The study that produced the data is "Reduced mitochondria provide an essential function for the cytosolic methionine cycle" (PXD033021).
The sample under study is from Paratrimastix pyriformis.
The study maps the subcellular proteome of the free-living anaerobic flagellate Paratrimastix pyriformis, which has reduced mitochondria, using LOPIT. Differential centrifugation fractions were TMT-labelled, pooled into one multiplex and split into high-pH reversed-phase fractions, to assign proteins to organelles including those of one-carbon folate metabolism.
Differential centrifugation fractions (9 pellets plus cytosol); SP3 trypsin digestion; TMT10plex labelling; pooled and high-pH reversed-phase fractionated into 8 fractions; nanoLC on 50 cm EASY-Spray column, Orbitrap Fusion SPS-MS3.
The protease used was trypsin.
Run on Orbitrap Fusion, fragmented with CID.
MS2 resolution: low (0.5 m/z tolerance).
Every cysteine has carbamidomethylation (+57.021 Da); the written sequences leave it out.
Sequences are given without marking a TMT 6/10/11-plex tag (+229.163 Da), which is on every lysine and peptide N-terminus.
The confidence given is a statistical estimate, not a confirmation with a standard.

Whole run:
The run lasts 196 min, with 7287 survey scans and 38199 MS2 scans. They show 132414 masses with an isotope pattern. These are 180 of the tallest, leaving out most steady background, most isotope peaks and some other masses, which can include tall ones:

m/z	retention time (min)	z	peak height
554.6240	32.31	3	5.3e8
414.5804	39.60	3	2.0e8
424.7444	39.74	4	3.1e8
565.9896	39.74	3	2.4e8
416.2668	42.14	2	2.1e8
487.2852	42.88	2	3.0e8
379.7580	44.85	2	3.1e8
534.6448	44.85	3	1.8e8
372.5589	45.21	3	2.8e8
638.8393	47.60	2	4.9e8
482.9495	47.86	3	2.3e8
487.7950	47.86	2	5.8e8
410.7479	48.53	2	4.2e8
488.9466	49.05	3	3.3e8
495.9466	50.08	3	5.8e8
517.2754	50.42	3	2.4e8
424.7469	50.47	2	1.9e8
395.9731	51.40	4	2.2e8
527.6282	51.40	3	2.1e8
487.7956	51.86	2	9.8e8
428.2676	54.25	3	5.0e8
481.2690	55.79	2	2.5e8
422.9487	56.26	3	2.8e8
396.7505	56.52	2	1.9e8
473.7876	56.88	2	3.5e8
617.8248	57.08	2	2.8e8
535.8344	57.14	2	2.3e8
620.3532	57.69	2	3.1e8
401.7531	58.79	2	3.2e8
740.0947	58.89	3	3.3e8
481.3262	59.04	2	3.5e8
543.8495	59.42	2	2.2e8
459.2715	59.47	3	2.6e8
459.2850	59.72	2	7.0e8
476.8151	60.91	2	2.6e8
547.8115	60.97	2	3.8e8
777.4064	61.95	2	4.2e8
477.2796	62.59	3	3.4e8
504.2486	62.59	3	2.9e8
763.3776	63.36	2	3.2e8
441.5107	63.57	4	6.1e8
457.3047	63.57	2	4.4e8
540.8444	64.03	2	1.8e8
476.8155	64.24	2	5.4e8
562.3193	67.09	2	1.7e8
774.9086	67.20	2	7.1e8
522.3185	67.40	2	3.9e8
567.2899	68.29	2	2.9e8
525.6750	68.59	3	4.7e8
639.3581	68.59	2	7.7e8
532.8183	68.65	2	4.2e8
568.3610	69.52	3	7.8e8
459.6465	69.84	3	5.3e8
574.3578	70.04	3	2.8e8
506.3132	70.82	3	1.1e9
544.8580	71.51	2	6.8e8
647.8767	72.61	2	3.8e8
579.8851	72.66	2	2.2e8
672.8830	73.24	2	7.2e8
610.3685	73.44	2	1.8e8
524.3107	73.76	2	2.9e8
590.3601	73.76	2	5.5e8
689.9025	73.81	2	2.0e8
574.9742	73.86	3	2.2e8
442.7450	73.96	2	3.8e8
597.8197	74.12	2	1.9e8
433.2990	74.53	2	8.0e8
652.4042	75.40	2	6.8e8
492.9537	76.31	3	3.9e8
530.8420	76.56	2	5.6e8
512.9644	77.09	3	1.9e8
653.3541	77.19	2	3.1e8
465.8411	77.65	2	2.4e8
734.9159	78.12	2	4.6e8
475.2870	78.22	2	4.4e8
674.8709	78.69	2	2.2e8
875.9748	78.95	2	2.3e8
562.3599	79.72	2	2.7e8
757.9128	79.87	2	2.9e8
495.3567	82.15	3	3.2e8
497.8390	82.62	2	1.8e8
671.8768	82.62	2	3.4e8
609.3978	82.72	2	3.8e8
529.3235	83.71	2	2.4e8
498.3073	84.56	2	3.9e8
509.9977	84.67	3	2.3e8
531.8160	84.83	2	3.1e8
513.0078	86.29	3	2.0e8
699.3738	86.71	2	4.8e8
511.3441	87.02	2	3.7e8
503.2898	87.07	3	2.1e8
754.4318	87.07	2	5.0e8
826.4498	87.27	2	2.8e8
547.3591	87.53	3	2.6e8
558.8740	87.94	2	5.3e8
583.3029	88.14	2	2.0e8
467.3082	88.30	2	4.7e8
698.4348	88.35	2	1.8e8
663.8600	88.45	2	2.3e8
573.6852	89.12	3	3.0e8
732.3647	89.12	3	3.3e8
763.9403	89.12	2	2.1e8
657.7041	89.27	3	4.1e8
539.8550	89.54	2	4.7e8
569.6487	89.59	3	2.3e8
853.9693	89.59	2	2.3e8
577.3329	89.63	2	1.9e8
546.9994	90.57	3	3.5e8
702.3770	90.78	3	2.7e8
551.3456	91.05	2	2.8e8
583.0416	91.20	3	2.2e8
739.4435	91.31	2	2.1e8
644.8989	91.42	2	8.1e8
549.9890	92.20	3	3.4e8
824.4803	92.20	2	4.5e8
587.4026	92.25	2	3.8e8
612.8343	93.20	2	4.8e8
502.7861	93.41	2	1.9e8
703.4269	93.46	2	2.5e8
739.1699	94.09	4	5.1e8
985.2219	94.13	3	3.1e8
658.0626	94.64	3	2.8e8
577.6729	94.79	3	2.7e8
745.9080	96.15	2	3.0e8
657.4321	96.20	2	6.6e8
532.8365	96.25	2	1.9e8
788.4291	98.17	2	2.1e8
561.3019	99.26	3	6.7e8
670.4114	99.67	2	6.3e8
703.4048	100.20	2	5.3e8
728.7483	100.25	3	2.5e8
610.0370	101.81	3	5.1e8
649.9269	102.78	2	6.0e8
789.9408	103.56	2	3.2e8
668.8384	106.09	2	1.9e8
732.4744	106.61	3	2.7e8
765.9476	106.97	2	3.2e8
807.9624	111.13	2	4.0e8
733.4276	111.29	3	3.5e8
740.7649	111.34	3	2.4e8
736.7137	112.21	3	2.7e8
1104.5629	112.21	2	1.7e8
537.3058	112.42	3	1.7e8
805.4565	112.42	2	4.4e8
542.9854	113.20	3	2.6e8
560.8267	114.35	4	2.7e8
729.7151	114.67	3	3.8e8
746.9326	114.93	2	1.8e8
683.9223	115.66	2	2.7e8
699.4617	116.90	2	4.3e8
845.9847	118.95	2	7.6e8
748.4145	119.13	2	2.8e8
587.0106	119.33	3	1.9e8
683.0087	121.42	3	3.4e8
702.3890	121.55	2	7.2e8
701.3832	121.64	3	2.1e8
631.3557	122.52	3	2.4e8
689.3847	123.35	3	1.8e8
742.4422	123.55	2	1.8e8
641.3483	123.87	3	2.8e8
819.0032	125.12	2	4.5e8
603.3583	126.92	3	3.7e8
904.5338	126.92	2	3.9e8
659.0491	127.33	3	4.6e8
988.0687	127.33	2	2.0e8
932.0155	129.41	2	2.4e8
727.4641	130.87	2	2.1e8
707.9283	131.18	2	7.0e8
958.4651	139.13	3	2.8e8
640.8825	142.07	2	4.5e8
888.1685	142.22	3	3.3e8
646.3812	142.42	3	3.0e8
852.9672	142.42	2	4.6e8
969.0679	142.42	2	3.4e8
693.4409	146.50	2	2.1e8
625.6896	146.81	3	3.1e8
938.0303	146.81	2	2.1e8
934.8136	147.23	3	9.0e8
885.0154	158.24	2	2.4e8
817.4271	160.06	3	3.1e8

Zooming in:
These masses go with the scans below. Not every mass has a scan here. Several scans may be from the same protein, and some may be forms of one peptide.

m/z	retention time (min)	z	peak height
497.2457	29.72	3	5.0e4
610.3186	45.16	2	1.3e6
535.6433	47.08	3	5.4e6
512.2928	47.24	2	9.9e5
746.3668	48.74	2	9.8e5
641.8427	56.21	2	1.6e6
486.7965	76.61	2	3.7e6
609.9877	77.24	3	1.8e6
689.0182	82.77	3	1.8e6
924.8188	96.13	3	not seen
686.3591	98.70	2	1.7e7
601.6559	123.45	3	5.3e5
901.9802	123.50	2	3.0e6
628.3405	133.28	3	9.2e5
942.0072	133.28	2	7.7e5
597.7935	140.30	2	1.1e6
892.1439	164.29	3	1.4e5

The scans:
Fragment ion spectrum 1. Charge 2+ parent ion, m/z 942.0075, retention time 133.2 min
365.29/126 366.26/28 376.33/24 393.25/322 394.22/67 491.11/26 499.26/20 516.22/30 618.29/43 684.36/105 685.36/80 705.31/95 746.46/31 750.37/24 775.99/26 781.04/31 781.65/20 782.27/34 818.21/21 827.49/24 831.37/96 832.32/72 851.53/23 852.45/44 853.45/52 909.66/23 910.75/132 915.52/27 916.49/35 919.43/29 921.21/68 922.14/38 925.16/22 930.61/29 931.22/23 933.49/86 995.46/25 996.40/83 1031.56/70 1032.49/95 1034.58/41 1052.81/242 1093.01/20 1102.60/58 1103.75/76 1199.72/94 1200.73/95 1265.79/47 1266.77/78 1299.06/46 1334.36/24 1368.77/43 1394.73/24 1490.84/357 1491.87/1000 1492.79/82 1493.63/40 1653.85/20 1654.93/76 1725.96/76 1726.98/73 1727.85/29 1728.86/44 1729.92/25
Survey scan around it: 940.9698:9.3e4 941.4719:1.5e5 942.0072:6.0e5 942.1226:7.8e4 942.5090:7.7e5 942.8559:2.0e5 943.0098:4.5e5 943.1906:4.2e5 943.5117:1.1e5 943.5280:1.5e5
Explained peaks: {"684.36": "y6", "831.37": "y7 +F", "1031.56": "y9 +SI", "1102.60": "y10 +A", "1265.79": "y11 +Y", "1490.84": "y13 +PQ", "393.25": "b1 +Y", "618.29": "b3 +PQ", "852.45": "b5 +YA", "1199.72": "b8 +SIF", "499.26": "y4-NH3", "1034.58": "b7-H2O", "365.29": "a1", "394.22": "b1 iso1"}
Best hit: YPQYASIFPAPFPR
Match probability: 0.99
Alternative assignments: none close

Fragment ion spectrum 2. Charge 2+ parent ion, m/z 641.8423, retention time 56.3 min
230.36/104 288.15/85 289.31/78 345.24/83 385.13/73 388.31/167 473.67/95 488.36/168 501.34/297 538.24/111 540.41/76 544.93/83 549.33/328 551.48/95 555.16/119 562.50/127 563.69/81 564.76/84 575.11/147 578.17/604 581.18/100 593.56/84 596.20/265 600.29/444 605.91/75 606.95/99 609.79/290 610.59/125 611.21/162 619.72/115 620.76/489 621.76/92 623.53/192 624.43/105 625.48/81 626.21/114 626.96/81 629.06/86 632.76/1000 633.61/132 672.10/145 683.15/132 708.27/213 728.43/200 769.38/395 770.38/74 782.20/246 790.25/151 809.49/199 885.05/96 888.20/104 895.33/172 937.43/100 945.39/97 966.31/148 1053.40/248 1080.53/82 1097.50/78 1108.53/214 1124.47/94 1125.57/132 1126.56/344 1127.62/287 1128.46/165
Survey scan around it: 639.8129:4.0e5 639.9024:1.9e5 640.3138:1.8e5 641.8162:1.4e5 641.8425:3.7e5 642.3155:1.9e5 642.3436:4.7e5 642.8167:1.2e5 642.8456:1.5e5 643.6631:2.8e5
Explained peaks: {"555.16": "y4", "683.15": "y5 +Q", "782.20": "y6 +V", "895.33": "y7 +I", "966.31": "y8 +A", "388.31": "b2 +SA", "501.34": "b3 +I", "600.29": "b4 +V", "728.43": "b5 +Q", "945.39": "b7 +CG", "1108.53": "b8 +Y", "632.76": "precursor-H2O(2+)"}
Best hit: SAIVQCGYR
Match probability: 0.99
Alternative assignments: none close

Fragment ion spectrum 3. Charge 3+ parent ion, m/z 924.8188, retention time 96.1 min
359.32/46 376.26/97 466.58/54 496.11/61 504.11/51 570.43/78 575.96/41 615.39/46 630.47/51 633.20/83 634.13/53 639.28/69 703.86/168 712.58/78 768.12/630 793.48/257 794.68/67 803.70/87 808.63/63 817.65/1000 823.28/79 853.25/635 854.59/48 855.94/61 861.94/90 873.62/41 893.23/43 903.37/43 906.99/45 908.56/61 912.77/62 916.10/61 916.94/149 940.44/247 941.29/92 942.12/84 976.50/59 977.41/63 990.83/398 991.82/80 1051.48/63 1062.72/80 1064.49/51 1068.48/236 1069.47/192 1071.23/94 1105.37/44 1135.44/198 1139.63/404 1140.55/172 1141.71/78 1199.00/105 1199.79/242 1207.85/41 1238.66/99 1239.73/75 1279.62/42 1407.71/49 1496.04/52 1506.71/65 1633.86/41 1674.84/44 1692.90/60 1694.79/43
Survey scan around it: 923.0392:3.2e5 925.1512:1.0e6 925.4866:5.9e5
Explained peaks: {"376.26": "y1 +K", "633.20": "y3 +EQ", "793.48": "y4 +C", "940.44": "y5 +F", "1068.48": "y6 +Q", "1139.63": "y7 +A", "570.43": "y7(2+)", "1238.66": "y8 +V", "855.94": "y12(2+)", "912.77": "y13(2+) +L", "1207.85": "y19(2+)", "496.11": "b2 +EH", "1062.72": "b8", "639.28": "b10(2+) +SQ", "703.86": "b11(2+) +E", "768.12": "b12(2+) +Q", "1633.86": "b13 +V", "817.65": "b13(2+)", "853.25": "b14(2+) +A", "916.94": "b15(2+) +Q", "990.83": "b16(2+) +F", "1135.44": "b18(2+) +CE", "615.39": "y3-H2O", "1051.48": "y6-NH3", "1692.90": "y12-H2O", "630.47": "b10-H2O(2+)", "808.63": "b13-H2O(2+)", "803.70": "y11-H2O(2+) or y11-NH3(2+)", "941.29": "y5 iso1", "1069.47": "y6 iso1", "1140.55": "y7 iso1", "1239.73": "y8 iso1"}
Best hit: EHPALTALSQEQVAQFCEQK
Match probability: 0.99
Alternative assignments: none close

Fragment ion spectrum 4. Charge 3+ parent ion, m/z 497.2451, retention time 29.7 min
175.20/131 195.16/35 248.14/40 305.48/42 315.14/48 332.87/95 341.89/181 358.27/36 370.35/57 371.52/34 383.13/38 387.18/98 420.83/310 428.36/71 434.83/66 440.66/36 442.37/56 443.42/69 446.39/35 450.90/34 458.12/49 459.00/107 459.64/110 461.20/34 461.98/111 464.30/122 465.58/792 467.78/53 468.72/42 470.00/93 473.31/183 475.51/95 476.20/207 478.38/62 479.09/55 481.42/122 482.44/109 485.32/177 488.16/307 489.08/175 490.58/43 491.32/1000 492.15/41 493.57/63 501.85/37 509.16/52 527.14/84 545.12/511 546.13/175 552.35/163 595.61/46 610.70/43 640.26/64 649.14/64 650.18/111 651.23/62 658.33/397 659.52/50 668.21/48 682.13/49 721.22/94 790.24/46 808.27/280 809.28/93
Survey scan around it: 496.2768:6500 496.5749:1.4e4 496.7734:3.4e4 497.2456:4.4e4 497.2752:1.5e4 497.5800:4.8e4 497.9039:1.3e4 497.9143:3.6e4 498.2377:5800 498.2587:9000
Explained peaks: {"175.20": "y1 +R", "387.18": "y3 +PD", "488.16": "y4 +T", "545.12": "y5 +G", "682.13": "y6 +H", "341.89": "y6(2+)", "420.83": "y8(2+) +AS", "485.32": "y9(2+) +E", "358.27": "b1 +Q", "650.18": "b3 +YE", "721.22": "b4 +A", "808.27": "b5 +S", "473.31": "b6(2+) +H", "501.85": "b7(2+) +G", "552.35": "b8(2+) +T", "658.33": "b10(2+) +PD", "476.20": "y9-H2O(2+)", "464.30": "b6-H2O(2+)", "491.32": "precursor-H2O(3+)", "546.13": "y5 iso1", "651.23": "b3 iso1", "809.28": "b5 iso1"}
Best hit: QYEASHGTPDR
Match probability: 0.99
Alternative assignments: none close

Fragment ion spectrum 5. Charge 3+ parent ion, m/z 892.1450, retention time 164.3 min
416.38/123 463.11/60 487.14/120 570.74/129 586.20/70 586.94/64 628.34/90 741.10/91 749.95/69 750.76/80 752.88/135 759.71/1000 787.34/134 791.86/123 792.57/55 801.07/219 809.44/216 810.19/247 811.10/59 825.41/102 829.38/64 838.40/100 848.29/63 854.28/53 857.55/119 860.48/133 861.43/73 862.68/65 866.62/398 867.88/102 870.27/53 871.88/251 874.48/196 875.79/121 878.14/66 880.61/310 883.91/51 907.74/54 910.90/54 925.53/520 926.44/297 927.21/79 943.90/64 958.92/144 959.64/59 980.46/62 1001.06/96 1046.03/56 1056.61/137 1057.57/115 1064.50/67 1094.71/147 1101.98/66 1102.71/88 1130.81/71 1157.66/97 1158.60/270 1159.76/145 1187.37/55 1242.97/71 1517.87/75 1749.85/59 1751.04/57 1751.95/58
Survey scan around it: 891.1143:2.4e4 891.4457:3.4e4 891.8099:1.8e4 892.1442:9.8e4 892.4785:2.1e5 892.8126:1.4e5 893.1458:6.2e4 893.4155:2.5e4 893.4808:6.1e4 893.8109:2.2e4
Explained peaks: {"416.38": "y3 +LQR", "487.14": "y4 +A", "586.20": "y5 +V", "925.53": "y8 +PLE", "1056.61": "y9 +M", "1157.66": "y10 +T", "787.34": "y14(2+)", "866.62": "y16(2+) +GT", "958.92": "y18(2+) +PS", "1158.60": "b10", "1517.87": "b13 +PDF", "759.71": "b13(2+)", "810.19": "b14(2+) +T", "1749.85": "b15 +M", "875.79": "b15(2+)", "980.46": "b17(2+) +PL", "1094.71": "b19(2+) +EV", "749.95": "y13-H2O(2+)", "857.55": "y16-H2O(2+)", "801.07": "b14-H2O(2+)", "628.34": "b4 or b11(2+)", "838.40": "y15(2+) or b6-H2O", "926.44": "y8 iso1", "1057.57": "y9 iso1", "1159.76": "b10 iso1", "1751.04": "b15 iso1"}
Best hit: LLATMPSGTGPDFTMPLEVALQR
Match probability: 0.99
Alternative assignments: none close

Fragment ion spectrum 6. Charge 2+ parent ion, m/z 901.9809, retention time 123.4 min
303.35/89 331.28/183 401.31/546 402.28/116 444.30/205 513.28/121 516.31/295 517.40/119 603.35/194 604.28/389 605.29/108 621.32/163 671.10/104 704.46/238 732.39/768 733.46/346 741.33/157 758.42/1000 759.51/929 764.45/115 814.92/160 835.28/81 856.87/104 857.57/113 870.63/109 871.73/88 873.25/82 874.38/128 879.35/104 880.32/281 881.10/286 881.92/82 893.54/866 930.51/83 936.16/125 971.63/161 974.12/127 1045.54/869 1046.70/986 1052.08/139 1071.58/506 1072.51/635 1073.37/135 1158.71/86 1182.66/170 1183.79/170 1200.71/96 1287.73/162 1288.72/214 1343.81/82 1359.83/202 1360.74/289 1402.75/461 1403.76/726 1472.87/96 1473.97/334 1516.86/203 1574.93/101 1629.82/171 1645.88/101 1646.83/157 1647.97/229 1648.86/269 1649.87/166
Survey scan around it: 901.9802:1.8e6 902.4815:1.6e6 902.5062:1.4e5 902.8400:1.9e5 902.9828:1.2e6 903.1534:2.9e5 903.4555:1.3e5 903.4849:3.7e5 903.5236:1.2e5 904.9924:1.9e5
Explained peaks: {"401.31": "y3 +ILR", "516.31": "y4 +D", "758.42": "y6 +LE", "1071.58": "y9 +PTD", "1472.87": "y12 +LCQ", "331.28": "b1 +T", "444.30": "b2 +L", "604.28": "b3 +C", "732.39": "b4 +Q", "930.51": "b6 +PT", "1045.54": "b7 +D", "1158.71": "b8 +L", "1287.73": "b9 +E", "1402.75": "b10 +D", "303.35": "a1", "704.46": "a4", "402.28": "y3 iso1", "517.40": "y4 iso1", "605.29": "b3 iso1", "733.46": "b4 iso1"}
Best hit: TLCQPTDLEDILR
Match probability: 0.99
Alternative assignments: none close

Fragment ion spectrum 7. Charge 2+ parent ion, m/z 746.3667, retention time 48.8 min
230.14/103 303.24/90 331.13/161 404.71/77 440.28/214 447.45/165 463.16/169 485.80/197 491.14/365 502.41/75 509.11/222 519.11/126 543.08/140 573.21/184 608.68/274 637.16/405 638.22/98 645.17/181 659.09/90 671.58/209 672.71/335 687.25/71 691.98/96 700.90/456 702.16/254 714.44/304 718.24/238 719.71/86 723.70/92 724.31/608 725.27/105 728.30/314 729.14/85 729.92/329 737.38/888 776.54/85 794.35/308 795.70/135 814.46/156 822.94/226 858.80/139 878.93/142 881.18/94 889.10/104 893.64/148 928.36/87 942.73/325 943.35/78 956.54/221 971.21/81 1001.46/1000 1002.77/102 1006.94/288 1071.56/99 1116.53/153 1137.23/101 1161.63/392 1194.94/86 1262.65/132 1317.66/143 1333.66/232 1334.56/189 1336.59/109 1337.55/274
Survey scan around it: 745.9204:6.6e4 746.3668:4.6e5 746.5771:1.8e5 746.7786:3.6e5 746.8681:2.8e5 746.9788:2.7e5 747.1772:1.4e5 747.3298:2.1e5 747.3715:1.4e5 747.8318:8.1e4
Explained peaks: {"1001.46": "y9", "1161.63": "y10 +C", "331.13": "b1 +T", "491.14": "b2 +C", "645.17": "b4 +PG", "956.54": "b7 +TPI", "1116.53": "b8 +C", "1317.66": "b10 +SN", "519.11": "y4-NH3", "303.24": "a1", "463.16": "a2", "737.38": "precursor-H2O(2+)"}
Best hit: TCPGTPICSNR
Match probability: 0.99
Alternative assignments: none close

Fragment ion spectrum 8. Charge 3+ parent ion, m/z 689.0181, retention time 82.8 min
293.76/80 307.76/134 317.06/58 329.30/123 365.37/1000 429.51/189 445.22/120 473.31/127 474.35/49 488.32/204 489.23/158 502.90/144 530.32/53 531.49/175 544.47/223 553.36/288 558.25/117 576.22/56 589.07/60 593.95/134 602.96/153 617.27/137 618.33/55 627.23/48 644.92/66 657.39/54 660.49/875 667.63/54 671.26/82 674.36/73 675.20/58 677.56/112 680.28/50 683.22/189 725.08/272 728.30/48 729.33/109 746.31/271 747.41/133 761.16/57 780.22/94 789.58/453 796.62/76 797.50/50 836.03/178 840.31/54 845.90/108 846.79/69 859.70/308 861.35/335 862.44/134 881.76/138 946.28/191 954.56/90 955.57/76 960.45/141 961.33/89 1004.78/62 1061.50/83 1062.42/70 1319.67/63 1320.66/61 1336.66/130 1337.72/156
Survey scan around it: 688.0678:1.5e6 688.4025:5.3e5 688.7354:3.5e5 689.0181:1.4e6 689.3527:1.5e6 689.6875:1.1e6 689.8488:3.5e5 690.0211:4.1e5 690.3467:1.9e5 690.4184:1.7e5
Explained peaks: {"488.32": "y4", "617.27": "y5 +E", "746.31": "y6 +E", "861.35": "y7 +D", "960.45": "y8 +V", "1061.50": "y9 +T", "531.49": "y9(2+)", "1336.66": "y11 +QF", "307.76": "b3(2+) +RVE", "729.33": "b4 +D", "365.37": "b4(2+)", "429.51": "b5(2+) +Q", "502.90": "b6(2+) +F", "553.36": "b7(2+) +T", "602.96": "b8(2+) +V", "1319.67": "b9 +D", "660.49": "b9(2+)", "725.08": "b10(2+) +E", "789.58": "b11(2+) +E", "845.90": "b12(2+) +L", "881.76": "b13(2+) +A", "946.28": "b14(2+) +E", "728.30": "y6-H2O", "544.47": "b7-H2O(2+)", "593.95": "b8-H2O(2+)", "683.22": "precursor-H2O(3+)", "618.33": "y5 iso1", "747.41": "y6 iso1", "862.44": "y7 iso1", "961.33": "y8 iso1", "1062.42": "y9 iso1", "1320.66": "b9 iso1"}
Best hit: RVEDQFTVDEELAER
Match probability: 0.99
Alternative assignments: none close

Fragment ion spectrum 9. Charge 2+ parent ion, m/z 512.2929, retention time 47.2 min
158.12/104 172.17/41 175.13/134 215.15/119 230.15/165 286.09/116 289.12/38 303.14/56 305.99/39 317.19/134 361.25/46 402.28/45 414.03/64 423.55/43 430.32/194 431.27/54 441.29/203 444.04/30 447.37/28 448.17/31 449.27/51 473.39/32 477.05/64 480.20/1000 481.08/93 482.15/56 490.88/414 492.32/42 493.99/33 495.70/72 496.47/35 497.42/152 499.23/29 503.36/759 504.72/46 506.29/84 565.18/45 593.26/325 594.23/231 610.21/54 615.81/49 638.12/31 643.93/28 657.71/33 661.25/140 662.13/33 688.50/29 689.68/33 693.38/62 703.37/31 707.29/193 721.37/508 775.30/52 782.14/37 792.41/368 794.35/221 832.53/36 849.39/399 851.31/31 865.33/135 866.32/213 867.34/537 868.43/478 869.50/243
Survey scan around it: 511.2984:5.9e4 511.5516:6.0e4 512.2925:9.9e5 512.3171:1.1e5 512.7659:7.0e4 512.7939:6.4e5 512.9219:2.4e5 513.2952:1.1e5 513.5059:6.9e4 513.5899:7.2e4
Explained peaks: {"175.13": "y1 +R", "303.14": "y3 +AG", "594.23": "y5 +YQ", "707.29": "y6 +L", "317.19": "b1 +S", "430.32": "b2 +L", "593.26": "b3 +Y", "721.37": "b4 +Q", "792.41": "b5 +A", "849.39": "b6 +G", "158.12": "y1-NH3", "215.15": "y2-NH3", "286.09": "y3-NH3", "703.37": "b4-H2O", "775.30": "b5-NH3", "402.28": "a2", "693.38": "a4", "503.36": "precursor-H2O(2+)"}
Best hit: SLYQAGR
Match probability: 0.99
Alternative assignments: none close

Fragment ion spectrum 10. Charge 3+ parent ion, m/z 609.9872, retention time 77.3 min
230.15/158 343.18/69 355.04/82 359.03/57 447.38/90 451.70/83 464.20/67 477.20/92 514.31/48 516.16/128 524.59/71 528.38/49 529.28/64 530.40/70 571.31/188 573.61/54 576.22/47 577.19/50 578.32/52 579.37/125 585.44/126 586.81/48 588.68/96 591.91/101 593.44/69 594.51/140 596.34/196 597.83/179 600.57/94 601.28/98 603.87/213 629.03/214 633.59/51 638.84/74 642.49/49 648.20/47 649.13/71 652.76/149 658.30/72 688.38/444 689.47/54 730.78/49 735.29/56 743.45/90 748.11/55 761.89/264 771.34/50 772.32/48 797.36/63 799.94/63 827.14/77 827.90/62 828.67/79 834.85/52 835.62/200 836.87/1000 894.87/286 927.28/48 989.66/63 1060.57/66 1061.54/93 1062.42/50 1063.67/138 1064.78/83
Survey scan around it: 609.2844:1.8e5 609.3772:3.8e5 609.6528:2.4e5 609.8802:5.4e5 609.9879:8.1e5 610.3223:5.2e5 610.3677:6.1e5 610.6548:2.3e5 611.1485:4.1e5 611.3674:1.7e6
Explained peaks: {"797.36": "y6", "528.38": "y8(2+) +EE", "735.29": "y10(2+) +KG", "451.70": "b4(2+)", "516.16": "b5(2+) +E", "596.34": "b6(2+) +C", "652.76": "b7(2+) +L", "761.89": "b9(2+) +AF", "688.38": "b8(2+) or a2"}
Best hit: EKGEECLAFMR
Match probability: 0.99
Alternative assignments: none close

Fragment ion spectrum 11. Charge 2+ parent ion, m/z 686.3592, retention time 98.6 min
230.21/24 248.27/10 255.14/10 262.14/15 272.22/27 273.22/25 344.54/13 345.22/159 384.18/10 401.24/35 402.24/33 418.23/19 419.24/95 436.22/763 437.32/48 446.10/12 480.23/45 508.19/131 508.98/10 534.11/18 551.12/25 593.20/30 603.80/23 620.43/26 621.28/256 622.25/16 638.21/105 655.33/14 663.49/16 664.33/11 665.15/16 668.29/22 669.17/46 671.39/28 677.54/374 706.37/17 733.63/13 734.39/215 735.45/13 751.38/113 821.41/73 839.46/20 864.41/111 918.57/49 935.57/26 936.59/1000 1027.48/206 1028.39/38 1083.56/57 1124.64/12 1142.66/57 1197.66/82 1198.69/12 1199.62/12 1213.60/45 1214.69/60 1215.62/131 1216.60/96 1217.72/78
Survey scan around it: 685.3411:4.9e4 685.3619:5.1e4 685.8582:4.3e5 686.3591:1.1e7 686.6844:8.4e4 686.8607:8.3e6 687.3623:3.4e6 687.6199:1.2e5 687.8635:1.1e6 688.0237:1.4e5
Explained peaks: {"436.22": "y3 +FNR", "551.12": "y4 +D", "638.21": "y5 +S", "751.38": "y6 +I", "864.41": "y7 +L", "1027.48": "y8 +Y", "345.22": "b1 +D", "508.19": "b2 +Y", "621.28": "b3 +L", "734.39": "b4 +I", "821.41": "b5 +S", "936.59": "b6 +D", "1083.56": "b7 +F", "1197.66": "b8 +N", "272.22": "y2-NH3", "419.24": "y3-NH3", "918.57": "b6-H2O", "480.23": "a2", "593.20": "a3", "677.54": "precursor-H2O(2+)", "437.32": "y3 iso1", "622.25": "b3 iso1", "735.45": "b4 iso1", "1028.39": "y8 iso1", "1198.69": "b8 iso1"}
Best hit: DYLISDFNR
Match probability: 0.99
Alternative assignments: none close

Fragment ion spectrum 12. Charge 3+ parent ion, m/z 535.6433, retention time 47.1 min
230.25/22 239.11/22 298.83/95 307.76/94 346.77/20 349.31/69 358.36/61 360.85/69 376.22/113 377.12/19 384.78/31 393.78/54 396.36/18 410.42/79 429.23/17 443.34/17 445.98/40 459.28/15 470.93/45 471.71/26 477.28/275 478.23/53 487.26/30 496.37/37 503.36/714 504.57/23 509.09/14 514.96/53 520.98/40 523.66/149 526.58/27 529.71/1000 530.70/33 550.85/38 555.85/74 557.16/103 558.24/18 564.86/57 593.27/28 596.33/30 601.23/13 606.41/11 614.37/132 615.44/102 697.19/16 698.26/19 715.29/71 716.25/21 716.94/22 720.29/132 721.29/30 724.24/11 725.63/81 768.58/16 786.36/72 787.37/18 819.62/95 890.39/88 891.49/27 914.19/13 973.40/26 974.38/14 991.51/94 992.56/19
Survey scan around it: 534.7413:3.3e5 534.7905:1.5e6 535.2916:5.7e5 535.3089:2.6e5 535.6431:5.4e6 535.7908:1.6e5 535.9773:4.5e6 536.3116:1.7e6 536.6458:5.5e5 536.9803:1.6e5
Explained peaks: {"376.22": "y1 +K", "477.28": "y2 +T", "239.11": "y2(2+)", "614.37": "y3 +H", "307.76": "y3(2+)", "715.29": "y4 +T", "786.36": "y5 +A", "393.78": "y5(2+)", "429.23": "b2 +AQ", "557.16": "b3 +Q", "720.29": "b4 +Y", "890.39": "b6 +VA", "991.51": "b7 +T", "496.37": "b7(2+)", "564.86": "b8(2+) +H", "596.33": "y3-H2O", "487.26": "b7-H2O(2+)", "529.71": "precursor-H2O(3+)", "377.12": "y1 iso1", "478.23": "y2 iso1", "558.24": "b3 iso1", "716.25": "y4 iso1", "721.29": "b4 iso1", "787.37": "y5 iso1", "891.49": "b6 iso1", "992.56": "b7 iso1"}
Best hit: AQQYVATHTK
Match probability: 0.99
Alternative assignments: none close

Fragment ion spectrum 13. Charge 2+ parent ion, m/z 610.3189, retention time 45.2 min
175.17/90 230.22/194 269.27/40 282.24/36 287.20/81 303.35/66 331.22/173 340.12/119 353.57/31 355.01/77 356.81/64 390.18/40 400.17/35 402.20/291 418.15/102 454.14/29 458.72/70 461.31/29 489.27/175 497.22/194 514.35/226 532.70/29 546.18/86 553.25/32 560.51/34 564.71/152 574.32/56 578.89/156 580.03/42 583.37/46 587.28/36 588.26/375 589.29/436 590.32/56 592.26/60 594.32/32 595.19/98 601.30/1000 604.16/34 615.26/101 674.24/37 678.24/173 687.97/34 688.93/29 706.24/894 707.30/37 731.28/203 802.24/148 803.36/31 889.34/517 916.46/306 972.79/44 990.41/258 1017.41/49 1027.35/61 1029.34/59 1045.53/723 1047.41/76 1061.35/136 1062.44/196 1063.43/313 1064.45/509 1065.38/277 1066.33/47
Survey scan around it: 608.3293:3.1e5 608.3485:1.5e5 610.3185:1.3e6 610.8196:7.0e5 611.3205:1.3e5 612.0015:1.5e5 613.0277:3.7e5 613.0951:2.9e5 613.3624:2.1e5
Explained peaks: {"175.17": "y1 +R", "514.35": "y4 +PLE", "674.24": "y5 +C", "731.28": "y6 +G", "802.24": "y7 +A", "889.34": "y8 +S", "331.22": "b1 +T", "418.15": "b2 +S", "489.27": "b3 +A", "546.18": "b4 +G", "706.24": "b5 +C", "916.46": "b7 +PL", "1045.53": "b8 +E", "287.20": "y2-NH3", "497.22": "y4-NH3", "1027.35": "b8-H2O", "303.35": "a1", "390.18": "a2", "461.31": "a3", "678.24": "a5", "601.30": "precursor-H2O(2+)", "707.30": "b5 iso1"}
Best hit: TSAGCPLER
Match probability: 0.99
Alternative assignments: none close

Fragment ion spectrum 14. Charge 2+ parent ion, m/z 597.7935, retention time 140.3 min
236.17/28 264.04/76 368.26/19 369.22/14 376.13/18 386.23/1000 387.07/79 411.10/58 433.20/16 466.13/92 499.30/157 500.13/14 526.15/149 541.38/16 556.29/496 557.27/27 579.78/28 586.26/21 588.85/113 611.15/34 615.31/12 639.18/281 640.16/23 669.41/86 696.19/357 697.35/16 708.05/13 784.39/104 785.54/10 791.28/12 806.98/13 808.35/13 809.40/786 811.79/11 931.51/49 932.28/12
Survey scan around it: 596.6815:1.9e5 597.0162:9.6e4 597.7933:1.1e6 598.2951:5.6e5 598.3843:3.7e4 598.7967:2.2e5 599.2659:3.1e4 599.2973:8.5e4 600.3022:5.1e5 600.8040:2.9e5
Explained peaks: none made
Best hit: no reliable match

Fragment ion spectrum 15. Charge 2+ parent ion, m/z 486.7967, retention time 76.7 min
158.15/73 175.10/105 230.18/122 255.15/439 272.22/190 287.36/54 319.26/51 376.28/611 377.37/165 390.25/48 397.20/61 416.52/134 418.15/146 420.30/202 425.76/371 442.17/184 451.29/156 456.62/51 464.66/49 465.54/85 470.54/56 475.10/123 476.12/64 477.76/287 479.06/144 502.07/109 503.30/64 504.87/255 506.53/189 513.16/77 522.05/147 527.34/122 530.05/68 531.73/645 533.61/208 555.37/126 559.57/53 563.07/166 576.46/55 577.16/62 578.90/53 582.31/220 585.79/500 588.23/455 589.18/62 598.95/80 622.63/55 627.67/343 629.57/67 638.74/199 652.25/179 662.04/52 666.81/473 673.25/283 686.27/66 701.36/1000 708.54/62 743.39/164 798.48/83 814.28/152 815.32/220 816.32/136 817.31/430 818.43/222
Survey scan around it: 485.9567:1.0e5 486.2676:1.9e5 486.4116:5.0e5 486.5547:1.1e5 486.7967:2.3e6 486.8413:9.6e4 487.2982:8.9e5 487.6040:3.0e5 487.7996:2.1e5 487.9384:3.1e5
Explained peaks: {"175.10": "y1 +R", "272.22": "y2 +P", "442.17": "y4 +GI", "555.37": "y5 +I", "686.27": "y6 +M", "418.15": "b2 +GM", "588.23": "b4 +IG", "701.36": "b5 +I", "798.48": "b6 +P", "158.15": "y1-NH3", "513.16": "b3-H2O", "390.25": "a2", "477.76": "precursor-H2O(2+)", "589.18": "b4 iso1"}
Best hit: GMIGIPR
Match probability: 0.99
Alternative assignments: none close

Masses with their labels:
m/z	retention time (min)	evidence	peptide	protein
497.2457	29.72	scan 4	QYEASHGTPDR	Uncharacterized protein (A0ABQ8U154)
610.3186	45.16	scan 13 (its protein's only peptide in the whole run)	TSAGCPLER	R3H domain protein (A0ABQ8UMC2) (rests on one peptide)
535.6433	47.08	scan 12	AQQYVATHTK	Uncharacterized protein (A0ABQ8U154)
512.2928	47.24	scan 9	SLYQAGR	tRNA (guanine(26)-N(2))-dimethyltransferase (A0ABQ8UWD1)
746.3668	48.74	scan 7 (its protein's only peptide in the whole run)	TCPGTPICSNR	Tenascin (A0ABQ8UTV5) (rests on one peptide)
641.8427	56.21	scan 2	SAIVQCGYR	tRNA (guanine(26)-N(2))-dimethyltransferase (A0ABQ8UWD1)
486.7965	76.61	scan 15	GMIGIPR	N-acetyl-D-glucosamine kinase (A0ABQ8UMP5)
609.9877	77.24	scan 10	EKGEECLAFMR	N-acetyl-D-glucosamine kinase (A0ABQ8UMP5)
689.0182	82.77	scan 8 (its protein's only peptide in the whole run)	RVEDQFTVDEELAER	RNA-binding motif protein (A0ABQ8UWZ7) (rests on one peptide)
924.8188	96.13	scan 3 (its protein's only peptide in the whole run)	EHPALTALSQEQVAQFCEQK	RNA helicase (A0ABQ8UH38) (rests on one peptide)
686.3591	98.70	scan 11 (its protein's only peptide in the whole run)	DYLISDFNR	F-actin-capping protein subunit beta (A0ABQ8UK54) (rests on one peptide)
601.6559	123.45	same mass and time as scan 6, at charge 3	TLCQPTDLEDILR	N-acetyl-D-glucosamine kinase (A0ABQ8UMP5)
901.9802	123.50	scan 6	TLCQPTDLEDILR	N-acetyl-D-glucosamine kinase (A0ABQ8UMP5)
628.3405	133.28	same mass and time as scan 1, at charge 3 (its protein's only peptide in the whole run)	YPQYASIFPAPFPR	Mitogen-activated protein kinase (A0ABQ8UGA1) (rests on one peptide)
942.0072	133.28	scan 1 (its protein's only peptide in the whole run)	YPQYASIFPAPFPR	Mitogen-activated protein kinase (A0ABQ8UGA1) (rests on one peptide)
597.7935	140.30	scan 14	unknown	-
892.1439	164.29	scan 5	LLATMPSGTGPDFTMPLEVALQR	tRNA (guanine(26)-N(2))-dimethyltransferase (A0ABQ8UWD1)

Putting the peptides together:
- Scans 2, 5 and 9: 3 peptides of tRNA (guanine(26)-N(2))-dimethyltransferase (PAPYR_1774, A0ABQ8UWD1). These scans cover residues 456-464, 505-511 and 614-636 of its 2475 residues.
- Scans 4 and 12: 2 peptides of Uncharacterized protein (PAPYR_12889, A0ABQ8U154). These scans cover residues 98-108 and 116-125 of its 132 residues.
- Scans 6, 10 and 15: 3 peptides of N-acetyl-D-glucosamine kinase (PAPYR_4135, A0ABQ8UMP5). These scans cover residues 719-725, 930-940 and 1614-1626 of its 1728 residues.